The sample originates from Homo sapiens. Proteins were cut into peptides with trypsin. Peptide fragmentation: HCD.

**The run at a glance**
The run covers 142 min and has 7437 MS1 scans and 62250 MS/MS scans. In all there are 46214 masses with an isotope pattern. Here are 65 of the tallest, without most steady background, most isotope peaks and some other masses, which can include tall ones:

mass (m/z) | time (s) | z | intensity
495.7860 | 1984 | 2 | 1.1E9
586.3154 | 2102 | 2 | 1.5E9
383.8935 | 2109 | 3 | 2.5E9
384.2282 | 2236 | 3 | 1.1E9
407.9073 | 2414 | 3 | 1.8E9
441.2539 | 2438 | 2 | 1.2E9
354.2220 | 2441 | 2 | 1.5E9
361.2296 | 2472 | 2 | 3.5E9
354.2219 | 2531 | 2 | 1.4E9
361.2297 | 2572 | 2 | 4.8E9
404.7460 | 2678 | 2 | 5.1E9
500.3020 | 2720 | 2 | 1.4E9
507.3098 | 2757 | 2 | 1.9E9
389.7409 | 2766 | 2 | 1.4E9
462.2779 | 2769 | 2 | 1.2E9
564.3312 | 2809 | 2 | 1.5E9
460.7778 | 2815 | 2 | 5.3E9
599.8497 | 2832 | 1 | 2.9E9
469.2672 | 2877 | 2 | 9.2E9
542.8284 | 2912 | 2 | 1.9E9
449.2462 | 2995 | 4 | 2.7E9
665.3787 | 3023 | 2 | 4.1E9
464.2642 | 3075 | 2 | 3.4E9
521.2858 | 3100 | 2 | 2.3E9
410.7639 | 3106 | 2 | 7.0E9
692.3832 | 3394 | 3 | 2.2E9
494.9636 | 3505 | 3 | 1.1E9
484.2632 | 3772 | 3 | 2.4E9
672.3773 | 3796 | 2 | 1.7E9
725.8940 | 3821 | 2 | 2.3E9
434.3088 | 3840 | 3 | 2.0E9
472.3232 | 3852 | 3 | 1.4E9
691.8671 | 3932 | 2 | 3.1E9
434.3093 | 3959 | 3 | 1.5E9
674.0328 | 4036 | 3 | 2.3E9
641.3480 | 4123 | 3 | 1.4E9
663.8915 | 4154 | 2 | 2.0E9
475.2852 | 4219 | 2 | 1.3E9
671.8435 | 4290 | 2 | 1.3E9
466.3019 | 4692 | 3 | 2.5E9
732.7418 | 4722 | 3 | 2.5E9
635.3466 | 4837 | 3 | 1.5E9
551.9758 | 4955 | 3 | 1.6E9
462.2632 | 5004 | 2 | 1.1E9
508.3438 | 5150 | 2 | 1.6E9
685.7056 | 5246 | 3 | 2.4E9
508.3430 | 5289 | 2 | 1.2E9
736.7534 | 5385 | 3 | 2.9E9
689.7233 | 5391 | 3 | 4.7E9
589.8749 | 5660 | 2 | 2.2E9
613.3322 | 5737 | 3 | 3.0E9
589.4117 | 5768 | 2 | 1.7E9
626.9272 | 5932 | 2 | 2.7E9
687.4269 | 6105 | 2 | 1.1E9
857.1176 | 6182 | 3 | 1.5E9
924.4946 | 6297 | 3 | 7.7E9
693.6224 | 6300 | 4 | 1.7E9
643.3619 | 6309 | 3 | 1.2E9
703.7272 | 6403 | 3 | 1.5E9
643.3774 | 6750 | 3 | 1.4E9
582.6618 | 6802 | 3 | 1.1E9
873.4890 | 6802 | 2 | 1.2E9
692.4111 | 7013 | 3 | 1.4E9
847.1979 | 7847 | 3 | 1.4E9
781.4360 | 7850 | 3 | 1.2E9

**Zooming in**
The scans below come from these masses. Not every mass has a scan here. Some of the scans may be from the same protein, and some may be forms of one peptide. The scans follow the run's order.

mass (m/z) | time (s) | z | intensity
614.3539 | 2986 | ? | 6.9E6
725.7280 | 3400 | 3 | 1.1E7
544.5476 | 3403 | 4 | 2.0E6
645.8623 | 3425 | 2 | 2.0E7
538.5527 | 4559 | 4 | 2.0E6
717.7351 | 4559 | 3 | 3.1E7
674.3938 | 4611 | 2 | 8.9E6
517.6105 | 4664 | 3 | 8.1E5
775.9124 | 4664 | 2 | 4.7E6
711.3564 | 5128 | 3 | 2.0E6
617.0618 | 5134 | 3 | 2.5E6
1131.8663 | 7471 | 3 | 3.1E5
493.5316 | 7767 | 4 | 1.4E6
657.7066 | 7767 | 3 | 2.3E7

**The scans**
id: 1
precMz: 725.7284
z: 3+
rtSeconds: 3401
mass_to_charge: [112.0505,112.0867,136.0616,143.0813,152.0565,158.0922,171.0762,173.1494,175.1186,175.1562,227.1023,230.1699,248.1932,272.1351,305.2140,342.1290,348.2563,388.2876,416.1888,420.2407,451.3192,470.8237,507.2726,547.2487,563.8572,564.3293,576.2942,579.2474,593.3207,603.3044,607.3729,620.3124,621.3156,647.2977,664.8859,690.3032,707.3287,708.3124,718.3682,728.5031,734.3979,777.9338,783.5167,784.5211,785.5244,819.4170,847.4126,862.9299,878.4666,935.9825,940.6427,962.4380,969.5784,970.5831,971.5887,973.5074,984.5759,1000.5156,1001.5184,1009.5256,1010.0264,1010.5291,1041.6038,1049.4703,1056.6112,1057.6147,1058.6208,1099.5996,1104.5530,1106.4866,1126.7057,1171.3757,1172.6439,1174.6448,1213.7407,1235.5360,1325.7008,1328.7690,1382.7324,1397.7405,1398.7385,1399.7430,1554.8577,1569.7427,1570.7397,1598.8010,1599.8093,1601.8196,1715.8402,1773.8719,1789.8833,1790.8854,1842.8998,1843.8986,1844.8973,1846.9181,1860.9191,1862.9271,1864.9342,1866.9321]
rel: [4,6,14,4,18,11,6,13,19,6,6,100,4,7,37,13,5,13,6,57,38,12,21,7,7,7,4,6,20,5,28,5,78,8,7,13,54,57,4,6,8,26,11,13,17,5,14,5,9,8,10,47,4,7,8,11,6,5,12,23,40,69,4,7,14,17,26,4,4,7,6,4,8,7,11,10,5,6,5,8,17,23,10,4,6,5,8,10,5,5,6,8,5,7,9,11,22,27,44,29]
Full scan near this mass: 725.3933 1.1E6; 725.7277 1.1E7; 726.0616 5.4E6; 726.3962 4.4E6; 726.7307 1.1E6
Likeliest peptide: (tmtpro)-DSNPEDSGEGK(tmtpro)K(tmtpro)
Certainty: high, 99%
Alternatives: none close
Identified fragments: {"451.3192": "y1", "940.6427": "y3", "470.8237": "y3++", "1126.7057": "y5", "563.8572": "y5++", "1213.7407": "y6", "607.3729": "y6++", "1328.7690": "y7", "664.8859": "y7++", "1554.8577": "y9", "777.9338": "y9++", "878.4666": "y11++", "420.2407": "b1", "507.2726": "b2", "621.3156": "b3", "718.3682": "b4", "847.4126": "b5", "962.4380": "b6", "1049.4703": "b7", "1106.4866": "b8", "1235.5360": "b9", "862.9299": "b11++", "603.3044": "b3-H2O", "593.3207": "a3", "819.4170": "a5", "342.1290": "internal PED", "305.2140": "intact tag"}

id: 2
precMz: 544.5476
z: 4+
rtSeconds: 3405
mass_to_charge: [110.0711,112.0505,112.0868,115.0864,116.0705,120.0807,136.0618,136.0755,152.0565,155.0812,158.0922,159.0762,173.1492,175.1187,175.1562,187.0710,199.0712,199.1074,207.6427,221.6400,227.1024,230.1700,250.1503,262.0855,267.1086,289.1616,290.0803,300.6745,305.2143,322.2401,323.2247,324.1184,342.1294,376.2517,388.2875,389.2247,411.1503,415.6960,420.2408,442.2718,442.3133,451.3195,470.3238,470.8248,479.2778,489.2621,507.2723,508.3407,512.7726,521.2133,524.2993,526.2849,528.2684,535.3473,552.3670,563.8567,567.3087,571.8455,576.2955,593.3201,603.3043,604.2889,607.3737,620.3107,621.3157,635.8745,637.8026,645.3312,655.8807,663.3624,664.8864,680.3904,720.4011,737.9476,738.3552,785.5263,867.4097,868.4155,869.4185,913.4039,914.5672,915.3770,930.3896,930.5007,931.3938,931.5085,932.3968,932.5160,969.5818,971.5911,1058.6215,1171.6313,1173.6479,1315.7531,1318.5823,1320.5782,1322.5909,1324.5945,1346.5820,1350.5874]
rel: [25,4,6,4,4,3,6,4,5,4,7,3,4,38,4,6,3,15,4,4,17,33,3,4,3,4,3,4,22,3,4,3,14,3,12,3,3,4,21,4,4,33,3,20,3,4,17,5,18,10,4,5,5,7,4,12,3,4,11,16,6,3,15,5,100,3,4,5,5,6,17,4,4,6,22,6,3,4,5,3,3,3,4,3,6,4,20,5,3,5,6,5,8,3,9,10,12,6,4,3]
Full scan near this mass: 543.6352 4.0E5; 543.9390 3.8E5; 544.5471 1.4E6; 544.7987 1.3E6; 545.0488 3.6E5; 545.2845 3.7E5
Same neutral mass as scan 1, in a different charge state and at about the same time. The peaks in common include that scan's b1, b2, b3, y1, y3++, y5++, y6++ and y7++.
Likeliest peptide: (tmtpro)-DSNPEDSGEGK(tmtpro)K(tmtpro)
Certainty: high, 99%
Alternatives: none close
Identified fragments: {"451.3195": "y1", "442.3133": "y2++", "470.8248": "y3++", "535.3473": "y4++", "563.8567": "y5++", "607.3737": "y6++", "664.8864": "y7++", "420.2408": "b1", "507.2723": "b2", "621.3157": "b3", "655.8807": "y7-H2O++", "720.4011": "y8-H2O++", "489.2621": "b2-H2O", "603.3043": "b3-H2O", "604.2889": "b3-NH3", "479.2778": "a2", "593.3201": "a3", "324.1184": "internal PED-H2O", "342.1294": "internal PED", "305.2143": "intact tag"}

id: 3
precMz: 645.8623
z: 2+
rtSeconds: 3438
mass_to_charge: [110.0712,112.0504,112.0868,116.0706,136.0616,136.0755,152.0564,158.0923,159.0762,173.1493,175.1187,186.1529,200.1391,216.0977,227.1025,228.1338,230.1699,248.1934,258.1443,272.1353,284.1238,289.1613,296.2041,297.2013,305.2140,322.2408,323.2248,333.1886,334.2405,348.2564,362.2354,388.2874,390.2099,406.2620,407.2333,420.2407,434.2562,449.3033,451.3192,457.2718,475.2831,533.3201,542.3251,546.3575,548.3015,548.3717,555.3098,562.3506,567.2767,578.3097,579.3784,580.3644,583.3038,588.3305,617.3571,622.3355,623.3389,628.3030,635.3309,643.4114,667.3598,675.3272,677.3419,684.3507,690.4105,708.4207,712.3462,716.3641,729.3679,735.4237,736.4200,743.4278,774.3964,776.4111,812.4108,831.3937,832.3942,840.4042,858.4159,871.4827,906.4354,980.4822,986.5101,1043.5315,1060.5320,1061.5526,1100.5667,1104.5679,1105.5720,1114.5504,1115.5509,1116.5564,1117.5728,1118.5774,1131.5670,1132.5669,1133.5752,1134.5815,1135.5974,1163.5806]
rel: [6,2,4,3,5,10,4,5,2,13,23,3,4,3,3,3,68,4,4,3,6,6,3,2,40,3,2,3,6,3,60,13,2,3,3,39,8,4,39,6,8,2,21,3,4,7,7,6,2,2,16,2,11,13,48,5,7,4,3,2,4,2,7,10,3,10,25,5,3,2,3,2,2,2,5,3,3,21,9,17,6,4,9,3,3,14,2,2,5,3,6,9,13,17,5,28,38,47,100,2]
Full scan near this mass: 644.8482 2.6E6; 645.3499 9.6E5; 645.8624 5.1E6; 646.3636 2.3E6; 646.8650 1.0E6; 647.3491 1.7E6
Likeliest peptide: unknown

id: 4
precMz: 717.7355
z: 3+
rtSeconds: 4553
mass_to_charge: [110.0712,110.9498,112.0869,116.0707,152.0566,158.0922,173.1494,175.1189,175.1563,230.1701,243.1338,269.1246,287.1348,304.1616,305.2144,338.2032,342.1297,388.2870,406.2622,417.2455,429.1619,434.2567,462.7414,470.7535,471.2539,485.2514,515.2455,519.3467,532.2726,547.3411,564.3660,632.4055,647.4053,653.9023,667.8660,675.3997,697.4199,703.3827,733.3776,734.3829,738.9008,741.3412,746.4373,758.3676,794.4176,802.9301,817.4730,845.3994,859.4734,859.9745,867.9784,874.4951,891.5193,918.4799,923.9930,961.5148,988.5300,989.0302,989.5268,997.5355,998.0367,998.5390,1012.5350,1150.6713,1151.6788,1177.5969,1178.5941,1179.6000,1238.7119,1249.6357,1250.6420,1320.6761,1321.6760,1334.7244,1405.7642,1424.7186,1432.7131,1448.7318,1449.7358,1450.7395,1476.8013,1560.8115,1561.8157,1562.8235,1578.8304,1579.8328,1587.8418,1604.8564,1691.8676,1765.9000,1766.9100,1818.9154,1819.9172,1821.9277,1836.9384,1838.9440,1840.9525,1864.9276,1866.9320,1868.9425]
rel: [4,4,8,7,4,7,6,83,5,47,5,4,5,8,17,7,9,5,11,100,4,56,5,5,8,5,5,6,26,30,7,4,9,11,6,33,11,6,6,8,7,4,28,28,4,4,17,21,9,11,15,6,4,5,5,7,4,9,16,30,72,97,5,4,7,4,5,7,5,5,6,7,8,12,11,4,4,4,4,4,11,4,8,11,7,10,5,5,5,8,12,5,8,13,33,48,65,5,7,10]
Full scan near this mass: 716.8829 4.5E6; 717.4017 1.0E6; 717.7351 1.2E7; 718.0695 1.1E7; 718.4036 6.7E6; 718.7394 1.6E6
Likeliest peptide: (tmtpro)-ELQAAGK(tmtpro)SPEDLER
Certainty: high, 99%
Alternatives: none close
Identified fragments: {"175.1189": "y1", "304.1616": "y2", "417.2455": "y3", "532.2726": "y4", "758.3676": "y6", "845.3994": "y7", "1334.7244": "y9", "667.8660": "y9++", "1405.7642": "y10", "703.3827": "y10++", "1476.8013": "y11", "738.9008": "y11++", "1604.8564": "y12", "802.9301": "y12++", "859.4734": "y13++", "434.2567": "b1", "547.3411": "b2", "675.3997": "b3", "746.4373": "b4", "817.4730": "b5", "874.4951": "b6", "653.9023": "b7++", "697.4199": "b8++", "867.9784": "b11++", "158.0922": "y1-NH3", "287.1348": "y2-NH3", "515.2455": "y4-NH3", "741.3412": "y6-NH3", "1587.8418": "y12-NH3", "794.4176": "y12-NH3++", "406.2622": "a1", "519.3467": "a2", "647.4053": "a3", "243.1338": "internal LE", "342.1297": "internal PED", "429.1619": "internal SPED", "632.4055": "internal AAGK(tmtpro)", "112.0869": "imm R-NH3", "305.2144": "intact tag", "859.9745": "y13++ M+1"}

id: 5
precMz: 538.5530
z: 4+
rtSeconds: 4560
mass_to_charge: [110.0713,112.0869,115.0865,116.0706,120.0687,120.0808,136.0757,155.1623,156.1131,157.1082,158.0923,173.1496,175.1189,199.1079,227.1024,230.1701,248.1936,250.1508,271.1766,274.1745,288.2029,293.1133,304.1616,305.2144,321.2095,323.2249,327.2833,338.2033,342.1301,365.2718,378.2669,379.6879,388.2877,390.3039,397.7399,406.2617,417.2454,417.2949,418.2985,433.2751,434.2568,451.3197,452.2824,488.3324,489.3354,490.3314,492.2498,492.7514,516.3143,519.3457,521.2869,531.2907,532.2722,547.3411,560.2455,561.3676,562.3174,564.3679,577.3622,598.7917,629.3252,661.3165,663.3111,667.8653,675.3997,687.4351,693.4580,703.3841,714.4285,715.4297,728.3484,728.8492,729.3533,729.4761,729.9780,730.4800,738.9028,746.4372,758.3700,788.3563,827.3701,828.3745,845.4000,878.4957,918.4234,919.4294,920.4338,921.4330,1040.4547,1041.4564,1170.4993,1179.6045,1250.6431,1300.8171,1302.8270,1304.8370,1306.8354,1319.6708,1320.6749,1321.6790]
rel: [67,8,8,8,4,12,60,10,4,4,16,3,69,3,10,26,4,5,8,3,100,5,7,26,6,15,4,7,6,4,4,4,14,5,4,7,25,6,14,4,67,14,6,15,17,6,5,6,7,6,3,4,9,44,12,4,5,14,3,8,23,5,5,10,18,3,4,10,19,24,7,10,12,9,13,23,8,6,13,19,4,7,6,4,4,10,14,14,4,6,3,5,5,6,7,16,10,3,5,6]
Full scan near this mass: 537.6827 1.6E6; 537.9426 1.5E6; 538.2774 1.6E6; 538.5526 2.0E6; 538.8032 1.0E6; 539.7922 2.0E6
The same neutral mass as scan 4, in a different charge state and at about the same time. Recurring here: scan 4's y2, y3, y4, y6, y7, y9++, y10++ and y11++.
Likeliest peptide: (tmtpro)-ELQAAGK(tmtpro)SPEDLER
Certainty: high, 99%
Alternatives: none close
Identified fragments: {"175.1189": "y1", "304.1616": "y2", "417.2454": "y3", "532.2722": "y4", "661.3165": "y5", "758.3700": "y6", "379.6879": "y6++", "845.4000": "y7", "667.8653": "y9++", "703.3841": "y10++", "738.9028": "y11++", "434.2568": "b1", "547.3411": "b2", "675.3997": "b3", "746.4372": "b4", "157.1082": "y1-H2O", "158.0923": "y1-NH3", "828.3745": "y7-NH3", "406.2617": "a1", "519.3457": "a2", "342.1301": "internal PED", "561.3676": "internal AGK(tmtpro)", "577.3622": "internal GK(tmtpro)S", "112.0869": "imm R-NH3", "305.2144": "intact tag"}

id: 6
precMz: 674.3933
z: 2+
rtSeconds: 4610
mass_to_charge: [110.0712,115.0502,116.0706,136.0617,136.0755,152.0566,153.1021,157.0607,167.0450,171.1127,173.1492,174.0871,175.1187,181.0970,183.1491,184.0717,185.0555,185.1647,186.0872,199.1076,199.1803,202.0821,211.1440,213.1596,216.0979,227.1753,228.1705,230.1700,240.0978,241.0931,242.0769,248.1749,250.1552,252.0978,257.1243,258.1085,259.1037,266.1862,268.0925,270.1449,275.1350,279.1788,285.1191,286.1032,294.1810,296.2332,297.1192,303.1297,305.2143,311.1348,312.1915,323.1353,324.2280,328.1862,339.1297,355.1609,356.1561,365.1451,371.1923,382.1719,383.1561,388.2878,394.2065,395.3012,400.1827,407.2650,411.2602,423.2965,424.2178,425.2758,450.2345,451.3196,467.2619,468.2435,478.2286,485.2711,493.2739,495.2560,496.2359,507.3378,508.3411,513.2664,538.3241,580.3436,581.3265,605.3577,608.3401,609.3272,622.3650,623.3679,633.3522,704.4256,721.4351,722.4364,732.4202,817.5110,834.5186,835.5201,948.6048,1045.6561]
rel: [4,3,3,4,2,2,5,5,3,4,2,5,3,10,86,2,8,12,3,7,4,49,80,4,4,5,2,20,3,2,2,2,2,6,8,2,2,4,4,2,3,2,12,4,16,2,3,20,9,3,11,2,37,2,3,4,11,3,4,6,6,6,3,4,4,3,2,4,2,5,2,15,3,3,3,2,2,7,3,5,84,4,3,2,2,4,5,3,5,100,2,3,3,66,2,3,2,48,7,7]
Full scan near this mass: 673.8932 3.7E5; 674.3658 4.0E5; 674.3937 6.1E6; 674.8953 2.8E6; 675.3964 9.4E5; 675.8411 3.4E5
Likeliest peptide: SNTPILVDGK(tmtpro)
Certainty: high, 99%
Alternatives: none close
Identified fragments: {"451.3196": "y1", "508.3411": "y2", "623.3679": "y3", "722.4364": "y4", "835.5201": "y5", "948.6048": "y6", "1045.6561": "y7", "202.0821": "b2", "303.1297": "b3", "400.1827": "b4", "513.2664": "b5", "605.3577": "y3-H2O", "704.4256": "y4-H2O", "817.5110": "y5-H2O", "622.3650": "y9-NH3++", "184.0717": "b2-H2O", "185.0555": "b2-NH3", "285.1191": "b3-H2O", "286.1032": "b3-NH3", "382.1719": "b4-H2O", "383.1561": "b4-NH3", "495.2560": "b5-H2O", "496.2359": "b5-NH3", "608.3401": "b6-H2O", "609.3272": "b6-NH3", "174.0871": "a2", "275.1350": "a3", "485.2711": "a5", "171.1127": "internal TP-CO", "181.0970": "internal TP-H2O", "183.1491": "internal PI-CO", "185.1647": "internal LV-CO", "199.1076": "internal TP", "199.1803": "internal IL-CO", "211.1440": "internal PI", "213.1596": "internal LV", "216.0979": "internal NT", "227.1753": "internal IL", "294.1810": "internal TPI-H2O", "312.1915": "internal TPI", "324.2280": "internal PIL", "328.1862": "internal LVD", "423.2965": "internal PILV", "425.2758": "internal TPIL", "538.3241": "internal PILVD", "305.2143": "intact tag"}

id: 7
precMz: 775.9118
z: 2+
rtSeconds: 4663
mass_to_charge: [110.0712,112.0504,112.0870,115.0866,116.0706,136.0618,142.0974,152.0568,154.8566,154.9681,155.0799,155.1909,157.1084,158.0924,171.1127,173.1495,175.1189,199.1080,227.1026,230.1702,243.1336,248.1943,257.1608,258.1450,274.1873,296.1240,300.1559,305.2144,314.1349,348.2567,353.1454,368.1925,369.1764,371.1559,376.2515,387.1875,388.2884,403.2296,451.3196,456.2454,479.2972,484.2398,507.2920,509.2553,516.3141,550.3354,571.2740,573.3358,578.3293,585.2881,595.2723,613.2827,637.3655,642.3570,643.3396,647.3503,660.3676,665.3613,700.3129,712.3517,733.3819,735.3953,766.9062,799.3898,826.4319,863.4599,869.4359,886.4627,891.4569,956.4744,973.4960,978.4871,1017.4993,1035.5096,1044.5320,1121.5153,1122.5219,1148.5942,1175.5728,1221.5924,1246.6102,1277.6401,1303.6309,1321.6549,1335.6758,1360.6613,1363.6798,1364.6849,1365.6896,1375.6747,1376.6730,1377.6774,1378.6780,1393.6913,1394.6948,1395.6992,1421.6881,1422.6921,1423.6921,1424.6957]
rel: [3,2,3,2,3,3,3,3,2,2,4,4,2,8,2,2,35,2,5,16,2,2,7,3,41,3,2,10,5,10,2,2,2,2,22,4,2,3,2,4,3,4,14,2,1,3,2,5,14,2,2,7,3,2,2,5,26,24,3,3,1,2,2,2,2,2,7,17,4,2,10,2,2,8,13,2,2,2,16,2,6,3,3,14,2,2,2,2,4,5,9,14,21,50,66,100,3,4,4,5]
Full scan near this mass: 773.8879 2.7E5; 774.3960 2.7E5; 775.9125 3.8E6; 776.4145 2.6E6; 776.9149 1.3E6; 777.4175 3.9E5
Likeliest peptide: (tmtpro)-AMASPESGLEVR
Certainty: high, 99%
Alternatives: none close
Identified fragments: {"175.1189": "y1", "274.1873": "y2", "403.2296": "y3", "516.3141": "y4", "573.3358": "y5", "660.3676": "y6", "886.4627": "y8", "973.4960": "y9", "1044.5320": "y10", "1175.5728": "y11", "376.2515": "b1", "507.2920": "b2", "578.3293": "b3", "665.3613": "b4", "891.4569": "b6", "978.4871": "b7", "1035.5096": "b8", "1148.5942": "b9", "1277.6401": "b10", "157.1084": "y1-H2O", "158.0924": "y1-NH3", "257.1608": "y2-NH3", "642.3570": "y6-H2O", "643.3396": "y6-NH3", "869.4359": "y8-NH3", "956.4744": "y9-NH3", "647.3503": "b4-H2O", "1017.4993": "b8-H2O", "348.2567": "a1", "479.2972": "a2", "550.3354": "a3", "637.3655": "a4", "863.4599": "a6", "766.9062": "parent-H2O++", "171.1127": "internal GL", "199.1080": "internal PE-CO", "227.1026": "internal PE", "243.1336": "internal LE", "258.1450": "internal SGL", "296.1240": "internal SPE-H2O", "300.1559": "internal GLE", "314.1349": "internal SPE", "371.1559": "internal PESG", "387.1875": "internal ESGL", "484.2398": "internal PESGL", "613.2827": "internal PESGLE", "112.0870": "imm R-NH3", "305.2144": "intact tag"}

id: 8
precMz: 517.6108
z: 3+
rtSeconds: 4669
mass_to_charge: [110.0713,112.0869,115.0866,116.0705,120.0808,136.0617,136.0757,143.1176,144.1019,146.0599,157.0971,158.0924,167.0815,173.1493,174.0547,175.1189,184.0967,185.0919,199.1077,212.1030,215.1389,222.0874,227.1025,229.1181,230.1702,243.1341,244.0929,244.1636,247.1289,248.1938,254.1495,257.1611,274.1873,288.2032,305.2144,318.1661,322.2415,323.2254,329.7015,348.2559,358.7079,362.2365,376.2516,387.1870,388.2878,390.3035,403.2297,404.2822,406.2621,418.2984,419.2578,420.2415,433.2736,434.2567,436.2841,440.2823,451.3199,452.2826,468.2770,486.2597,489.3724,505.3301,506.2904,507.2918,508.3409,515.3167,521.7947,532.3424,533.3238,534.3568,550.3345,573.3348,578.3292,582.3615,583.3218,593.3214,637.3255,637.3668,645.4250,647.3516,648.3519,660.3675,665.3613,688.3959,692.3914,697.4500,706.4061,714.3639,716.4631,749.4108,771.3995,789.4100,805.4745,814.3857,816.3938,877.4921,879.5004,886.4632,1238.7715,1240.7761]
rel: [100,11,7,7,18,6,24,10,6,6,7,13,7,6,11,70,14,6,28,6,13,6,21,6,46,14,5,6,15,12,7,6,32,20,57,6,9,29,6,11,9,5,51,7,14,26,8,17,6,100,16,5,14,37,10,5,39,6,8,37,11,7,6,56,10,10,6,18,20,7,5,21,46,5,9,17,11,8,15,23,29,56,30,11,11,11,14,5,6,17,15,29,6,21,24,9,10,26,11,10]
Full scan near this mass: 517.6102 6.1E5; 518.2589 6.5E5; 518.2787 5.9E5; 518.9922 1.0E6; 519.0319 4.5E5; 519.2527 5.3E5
Same neutral mass as scan 7, in a different charge state and at about the same time. The peaks in common include that scan's b3, b4, y1, y2, y3, y5, y6 and y8.
Likeliest peptide: (tmtpro)-AMASPESGLEVR
Certainty: high, 99%
Alternatives: none close
Identified fragments: {"175.1189": "y1", "274.1873": "y2", "403.2297": "y3", "573.3348": "y5", "660.3675": "y6", "789.4100": "y7", "886.4632": "y8", "376.2516": "b1", "507.2918": "b2", "578.3292": "b3", "665.3613": "b4", "158.0924": "y1-NH3", "257.1611": "y2-NH3", "771.3995": "y7-H2O", "647.3516": "b4-H2O", "348.2559": "a1", "550.3345": "a3", "637.3668": "a4", "387.1870": "internal ESGL", "112.0869": "imm R-NH3", "305.2144": "intact tag"}

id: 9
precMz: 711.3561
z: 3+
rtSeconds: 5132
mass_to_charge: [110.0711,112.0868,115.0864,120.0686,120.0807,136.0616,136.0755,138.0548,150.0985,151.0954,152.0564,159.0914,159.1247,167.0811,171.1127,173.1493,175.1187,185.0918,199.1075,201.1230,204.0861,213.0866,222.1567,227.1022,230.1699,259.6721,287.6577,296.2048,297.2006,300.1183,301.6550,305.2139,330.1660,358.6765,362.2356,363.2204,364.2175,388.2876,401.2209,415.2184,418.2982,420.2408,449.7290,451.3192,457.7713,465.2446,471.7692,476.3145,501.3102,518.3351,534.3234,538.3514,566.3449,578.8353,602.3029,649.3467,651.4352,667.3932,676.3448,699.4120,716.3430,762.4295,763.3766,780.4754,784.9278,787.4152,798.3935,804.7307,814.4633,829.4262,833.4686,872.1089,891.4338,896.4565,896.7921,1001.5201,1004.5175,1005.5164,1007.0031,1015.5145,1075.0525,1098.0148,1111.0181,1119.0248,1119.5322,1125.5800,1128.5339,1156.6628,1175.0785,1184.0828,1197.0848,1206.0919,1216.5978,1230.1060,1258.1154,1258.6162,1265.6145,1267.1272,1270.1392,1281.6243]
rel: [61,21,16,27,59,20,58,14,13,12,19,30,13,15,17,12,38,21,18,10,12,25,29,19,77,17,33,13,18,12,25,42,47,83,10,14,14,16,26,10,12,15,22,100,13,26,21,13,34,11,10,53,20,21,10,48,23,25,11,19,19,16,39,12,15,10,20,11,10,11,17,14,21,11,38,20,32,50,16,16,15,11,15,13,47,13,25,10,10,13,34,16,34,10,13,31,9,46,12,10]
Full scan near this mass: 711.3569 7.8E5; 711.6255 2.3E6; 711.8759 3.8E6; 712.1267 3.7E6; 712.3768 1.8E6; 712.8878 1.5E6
Likeliest peptide: (tmtpro)-C(cam)HGGLSPDLQSMEQIR
Certainty: high, 99%
Alternatives: none close
Identified fragments: {"175.1187": "y1", "676.3448": "y5", "763.3766": "y6", "891.4338": "y7", "1004.5175": "y8", "1216.5978": "y10", "465.2446": "b1", "602.3029": "b2", "301.6550": "b2++", "330.1660": "b3++", "716.3430": "b4", "358.6765": "b4++", "829.4262": "b5", "415.2184": "b5++", "1128.5339": "b8", "449.7290": "b6-H2O++", "300.1183": "internal SPD", "110.0711": "imm H", "112.0868": "imm R-NH3", "305.2139": "intact tag"}

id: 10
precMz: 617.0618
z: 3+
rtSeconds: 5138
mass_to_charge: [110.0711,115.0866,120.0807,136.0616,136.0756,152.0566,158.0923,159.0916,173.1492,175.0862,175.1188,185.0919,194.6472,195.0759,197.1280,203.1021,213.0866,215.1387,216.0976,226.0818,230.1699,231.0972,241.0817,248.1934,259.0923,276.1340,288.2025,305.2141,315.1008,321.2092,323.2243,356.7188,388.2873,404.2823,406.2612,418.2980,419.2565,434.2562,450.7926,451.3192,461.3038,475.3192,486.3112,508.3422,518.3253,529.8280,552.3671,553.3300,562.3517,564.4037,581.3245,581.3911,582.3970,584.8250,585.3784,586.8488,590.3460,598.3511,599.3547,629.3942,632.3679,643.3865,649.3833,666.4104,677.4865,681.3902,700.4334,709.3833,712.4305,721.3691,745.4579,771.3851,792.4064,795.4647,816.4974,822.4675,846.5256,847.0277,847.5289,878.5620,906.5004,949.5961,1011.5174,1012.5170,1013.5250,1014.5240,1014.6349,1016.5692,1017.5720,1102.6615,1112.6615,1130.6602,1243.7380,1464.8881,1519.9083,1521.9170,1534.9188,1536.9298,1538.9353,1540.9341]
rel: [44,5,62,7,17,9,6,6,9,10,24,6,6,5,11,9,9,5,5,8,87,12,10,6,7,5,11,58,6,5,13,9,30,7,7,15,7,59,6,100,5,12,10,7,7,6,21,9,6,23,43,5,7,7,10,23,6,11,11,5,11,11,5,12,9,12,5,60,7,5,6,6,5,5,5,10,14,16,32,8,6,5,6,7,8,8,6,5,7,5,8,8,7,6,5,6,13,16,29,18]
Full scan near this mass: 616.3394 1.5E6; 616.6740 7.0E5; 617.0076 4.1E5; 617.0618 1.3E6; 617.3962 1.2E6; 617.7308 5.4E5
Likeliest peptide: (tmtpro)-K(tmtpro)YASNLLK(tmtpro)
Certainty: high, 99%
Alternatives: none close
Identified fragments: {"451.3192": "y1", "564.4037": "y2", "677.4865": "y3", "878.5620": "y5", "949.5961": "y6", "1112.6615": "y7", "450.7926": "b2++", "486.3112": "b3++", "529.8280": "b4++", "586.8488": "b5++", "643.3865": "b6++", "136.0756": "imm Y", "305.2141": "intact tag"}

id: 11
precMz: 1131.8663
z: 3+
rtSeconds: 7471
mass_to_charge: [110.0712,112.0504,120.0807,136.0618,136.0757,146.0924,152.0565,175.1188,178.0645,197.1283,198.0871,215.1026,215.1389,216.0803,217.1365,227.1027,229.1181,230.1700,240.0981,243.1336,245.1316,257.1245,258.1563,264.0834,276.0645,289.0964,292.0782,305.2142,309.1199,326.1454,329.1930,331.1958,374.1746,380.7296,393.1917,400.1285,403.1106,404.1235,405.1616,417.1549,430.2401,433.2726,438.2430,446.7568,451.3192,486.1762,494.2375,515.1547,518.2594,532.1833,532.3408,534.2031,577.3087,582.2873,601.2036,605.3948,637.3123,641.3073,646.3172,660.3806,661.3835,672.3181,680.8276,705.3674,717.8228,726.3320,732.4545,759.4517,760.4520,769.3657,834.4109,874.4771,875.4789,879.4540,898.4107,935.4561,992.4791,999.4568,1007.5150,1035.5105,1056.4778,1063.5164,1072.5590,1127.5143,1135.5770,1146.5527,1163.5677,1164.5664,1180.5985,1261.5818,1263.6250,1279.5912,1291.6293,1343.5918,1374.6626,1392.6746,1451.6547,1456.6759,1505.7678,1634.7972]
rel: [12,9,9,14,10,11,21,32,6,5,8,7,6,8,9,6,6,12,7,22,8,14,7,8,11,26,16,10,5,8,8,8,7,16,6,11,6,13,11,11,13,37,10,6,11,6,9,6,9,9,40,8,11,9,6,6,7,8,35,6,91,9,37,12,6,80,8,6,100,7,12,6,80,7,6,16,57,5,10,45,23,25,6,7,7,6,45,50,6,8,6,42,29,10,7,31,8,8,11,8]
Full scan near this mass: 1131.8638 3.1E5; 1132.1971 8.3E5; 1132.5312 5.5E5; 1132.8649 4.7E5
Likeliest peptide: (tmtpro)-QVEVDC(cam)QQC(cam)MLEILDTAGTEQFTAM(ox)R
Certainty: high, 99%
Alternatives: none close
Identified fragments: {"175.1188": "y1", "393.1917": "y3", "494.2375": "y4", "641.3073": "y5", "769.3657": "y6", "898.4107": "y7", "999.4568": "y8", "1056.4778": "y9", "1127.5143": "y10", "1343.5918": "y12", "1456.6759": "y13", "433.2726": "b1", "532.3408": "b2", "661.3835": "b3", "760.4520": "b4", "875.4789": "b5", "1035.5105": "b6", "1163.5677": "b7", "1291.6293": "b8", "1451.6547": "b9", "258.1563": "y2-CH4SO", "329.1930": "y3-CH4SO", "430.2401": "y4-CH4SO", "577.3087": "y5-CH4SO", "705.3674": "y6-CH4SO", "834.4109": "y7-CH4SO", "935.4561": "y8-CH4SO", "992.4791": "y9-CH4SO", "1063.5164": "y10-CH4SO", "1164.5664": "y11-CH4SO", "1279.5912": "y12-CH4SO", "1392.6746": "y13-CH4SO", "1505.7678": "y14-CH4SO", "1634.7972": "y15-CH4SO", "732.4545": "a4", "1007.5150": "a6", "1135.5770": "a7", "1263.6250": "a8", "374.1746": "internal MLE", "404.1235": "internal DC(cam)Q", "405.1616": "internal C(cam)ML", "417.1549": "internal C(cam)QQ", "532.1833": "internal DC(cam)QQ", "534.2031": "internal C(cam)MLE", "120.0807": "imm F", "305.2142": "intact tag"}

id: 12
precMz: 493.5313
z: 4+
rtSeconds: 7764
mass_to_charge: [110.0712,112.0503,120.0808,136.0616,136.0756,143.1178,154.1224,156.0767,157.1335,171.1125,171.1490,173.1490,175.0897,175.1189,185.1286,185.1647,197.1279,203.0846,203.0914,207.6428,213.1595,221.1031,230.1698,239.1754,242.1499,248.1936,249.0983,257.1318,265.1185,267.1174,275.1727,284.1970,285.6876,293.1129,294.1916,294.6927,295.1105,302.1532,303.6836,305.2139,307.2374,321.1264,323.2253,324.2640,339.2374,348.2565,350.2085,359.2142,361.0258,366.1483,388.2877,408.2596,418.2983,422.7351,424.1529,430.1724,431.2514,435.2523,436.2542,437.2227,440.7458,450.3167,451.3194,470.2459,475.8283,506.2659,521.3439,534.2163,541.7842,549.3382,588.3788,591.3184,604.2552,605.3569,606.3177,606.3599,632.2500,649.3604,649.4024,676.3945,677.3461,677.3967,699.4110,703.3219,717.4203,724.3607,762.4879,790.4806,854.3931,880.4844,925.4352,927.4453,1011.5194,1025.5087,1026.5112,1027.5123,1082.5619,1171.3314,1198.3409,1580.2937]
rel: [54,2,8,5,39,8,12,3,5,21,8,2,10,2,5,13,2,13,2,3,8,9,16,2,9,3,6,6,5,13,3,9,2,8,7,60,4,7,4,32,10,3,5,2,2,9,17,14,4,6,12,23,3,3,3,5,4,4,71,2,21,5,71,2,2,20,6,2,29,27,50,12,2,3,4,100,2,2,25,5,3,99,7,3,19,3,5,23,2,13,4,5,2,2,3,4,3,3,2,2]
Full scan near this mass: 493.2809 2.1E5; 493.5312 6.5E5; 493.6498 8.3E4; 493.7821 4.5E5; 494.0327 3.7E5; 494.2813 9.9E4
Likeliest peptide: (tmtpro)-MLGALVAMYEHK(tmtpro)
Certainty: high, 99%
Alternatives: none close
Identified fragments: {"451.3194": "y1", "588.3788": "y2", "294.6927": "y2++", "717.4203": "y3", "359.2142": "y3++", "880.4844": "y4", "440.7458": "y4++", "1011.5194": "y5", "506.2659": "y5++", "1082.5619": "y6", "541.7842": "y6++", "591.3184": "y7++", "436.2542": "b1", "549.3382": "b2", "606.3599": "b3", "677.3967": "b4", "790.4806": "b5", "699.4110": "y3-H2O", "350.2085": "y3-H2O++", "408.2596": "a1", "521.3439": "a2", "649.4024": "a4", "762.4879": "a5", "143.1178": "internal LG-CO", "157.1335": "internal AL-CO", "171.1125": "internal LG", "175.0897": "internal AM-CO", "185.1286": "internal AL", "185.1647": "internal LV-CO", "203.0846": "internal AM", "213.1595": "internal LV", "242.1499": "internal LGA", "265.1185": "internal YE-CO", "267.1174": "internal MY-CO", "284.1970": "internal ALV", "293.1129": "internal YE", "295.1105": "internal MY", "302.1532": "internal VAM", "366.1483": "internal AMY", "424.1529": "internal MYE", "430.1724": "internal YEH", "110.0712": "imm H", "136.0756": "imm Y", "305.2139": "intact tag"}

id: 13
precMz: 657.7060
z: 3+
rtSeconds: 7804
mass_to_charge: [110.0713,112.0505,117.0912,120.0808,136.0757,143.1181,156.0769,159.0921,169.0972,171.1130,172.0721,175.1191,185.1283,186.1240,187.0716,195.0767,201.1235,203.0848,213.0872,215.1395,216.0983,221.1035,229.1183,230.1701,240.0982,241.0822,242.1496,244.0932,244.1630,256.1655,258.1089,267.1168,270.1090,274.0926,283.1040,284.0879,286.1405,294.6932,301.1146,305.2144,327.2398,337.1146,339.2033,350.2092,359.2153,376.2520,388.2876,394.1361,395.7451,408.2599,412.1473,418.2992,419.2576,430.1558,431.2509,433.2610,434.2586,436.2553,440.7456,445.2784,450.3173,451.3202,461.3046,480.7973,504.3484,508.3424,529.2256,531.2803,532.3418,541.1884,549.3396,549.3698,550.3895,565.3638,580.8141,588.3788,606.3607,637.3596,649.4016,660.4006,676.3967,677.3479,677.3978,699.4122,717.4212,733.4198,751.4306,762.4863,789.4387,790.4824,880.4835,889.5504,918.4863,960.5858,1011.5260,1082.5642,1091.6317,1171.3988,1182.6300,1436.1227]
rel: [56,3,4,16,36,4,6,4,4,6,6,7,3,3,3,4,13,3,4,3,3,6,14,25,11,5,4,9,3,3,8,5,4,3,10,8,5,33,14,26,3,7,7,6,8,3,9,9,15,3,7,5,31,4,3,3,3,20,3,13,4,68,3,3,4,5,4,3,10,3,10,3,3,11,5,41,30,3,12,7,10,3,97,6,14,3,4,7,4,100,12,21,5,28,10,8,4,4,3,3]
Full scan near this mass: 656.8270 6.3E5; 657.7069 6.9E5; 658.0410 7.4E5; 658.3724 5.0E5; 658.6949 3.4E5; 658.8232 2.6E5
The same neutral mass as scan 12, in a different charge state. Shared peaks include scan 12's y2, y2++, y3, y3++, y4, y4++, y5 and y6.
Likeliest peptide: (tmtpro)-MLGALVAMYEHK(tmtpro)
Certainty: high, 99%
Alternatives: none close
Identified fragments: {"451.3202": "y1", "588.3788": "y2", "294.6932": "y2++", "717.4212": "y3", "359.2153": "y3++", "880.4835": "y4", "440.7456": "y4++", "1011.5260": "y5", "1082.5642": "y6", "436.2553": "b1", "549.3396": "b2", "606.3607": "b3", "677.3978": "b4", "790.4824": "b5", "889.5504": "b6", "960.5858": "b7", "1091.6317": "b8", "699.4122": "y3-H2O", "350.2092": "y3-H2O++", "408.2599": "a1", "649.4016": "a4", "762.4863": "a5", "143.1181": "internal LG-CO", "171.1130": "internal LG", "185.1283": "internal AL", "203.0848": "internal AM", "242.1496": "internal LGA", "110.0713": "imm H", "136.0757": "imm Y", "305.2144": "intact tag"}

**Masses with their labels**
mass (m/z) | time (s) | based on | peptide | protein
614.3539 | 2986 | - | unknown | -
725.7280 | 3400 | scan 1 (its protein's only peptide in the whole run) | (tmtpro)-DSNPEDSGEGK(tmtpro)K(tmtpro) | ANKMY2 (rests on one peptide)
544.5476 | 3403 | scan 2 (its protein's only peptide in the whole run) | (tmtpro)-DSNPEDSGEGK(tmtpro)K(tmtpro) | ANKMY2 (rests on one peptide)
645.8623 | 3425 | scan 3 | unknown | -
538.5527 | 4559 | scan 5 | (tmtpro)-ELQAAGK(tmtpro)SPEDLER | GPI
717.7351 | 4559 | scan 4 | (tmtpro)-ELQAAGK(tmtpro)SPEDLER | GPI
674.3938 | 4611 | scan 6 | SNTPILVDGK(tmtpro) | GPI
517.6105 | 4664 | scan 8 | (tmtpro)-AMASPESGLEVR | DVL3
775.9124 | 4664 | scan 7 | (tmtpro)-AMASPESGLEVR | DVL3
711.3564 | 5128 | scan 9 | (tmtpro)-C(cam)HGGLSPDLQSMEQIR | PPP1CA (or a close relative)
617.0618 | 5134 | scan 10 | (tmtpro)-K(tmtpro)YASNLLK(tmtpro) | DVL3
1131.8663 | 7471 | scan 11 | (tmtpro)-QVEVDC(cam)QQC(cam)MLEILDTAGTEQFTAM(ox)R | RAP1A
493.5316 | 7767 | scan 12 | (tmtpro)-MLGALVAMYEHK(tmtpro) | GPI
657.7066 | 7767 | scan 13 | (tmtpro)-MLGALVAMYEHK(tmtpro) | GPI

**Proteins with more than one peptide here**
- Scans 4, 5, 6, 12 and 13: 3 peptides of Glucose-6-phosphate isomerase (GPI, P06744). These scans cover residues 107-116, 448-461 and 486-497 of its 558 residues.
- Scans 7, 8 and 10: 2 peptides of Segment polarity protein dishevelled homolog DVL-3 (DVL3, Q92997). These scans cover residues 418-429 and 466-473 of its 716 residues.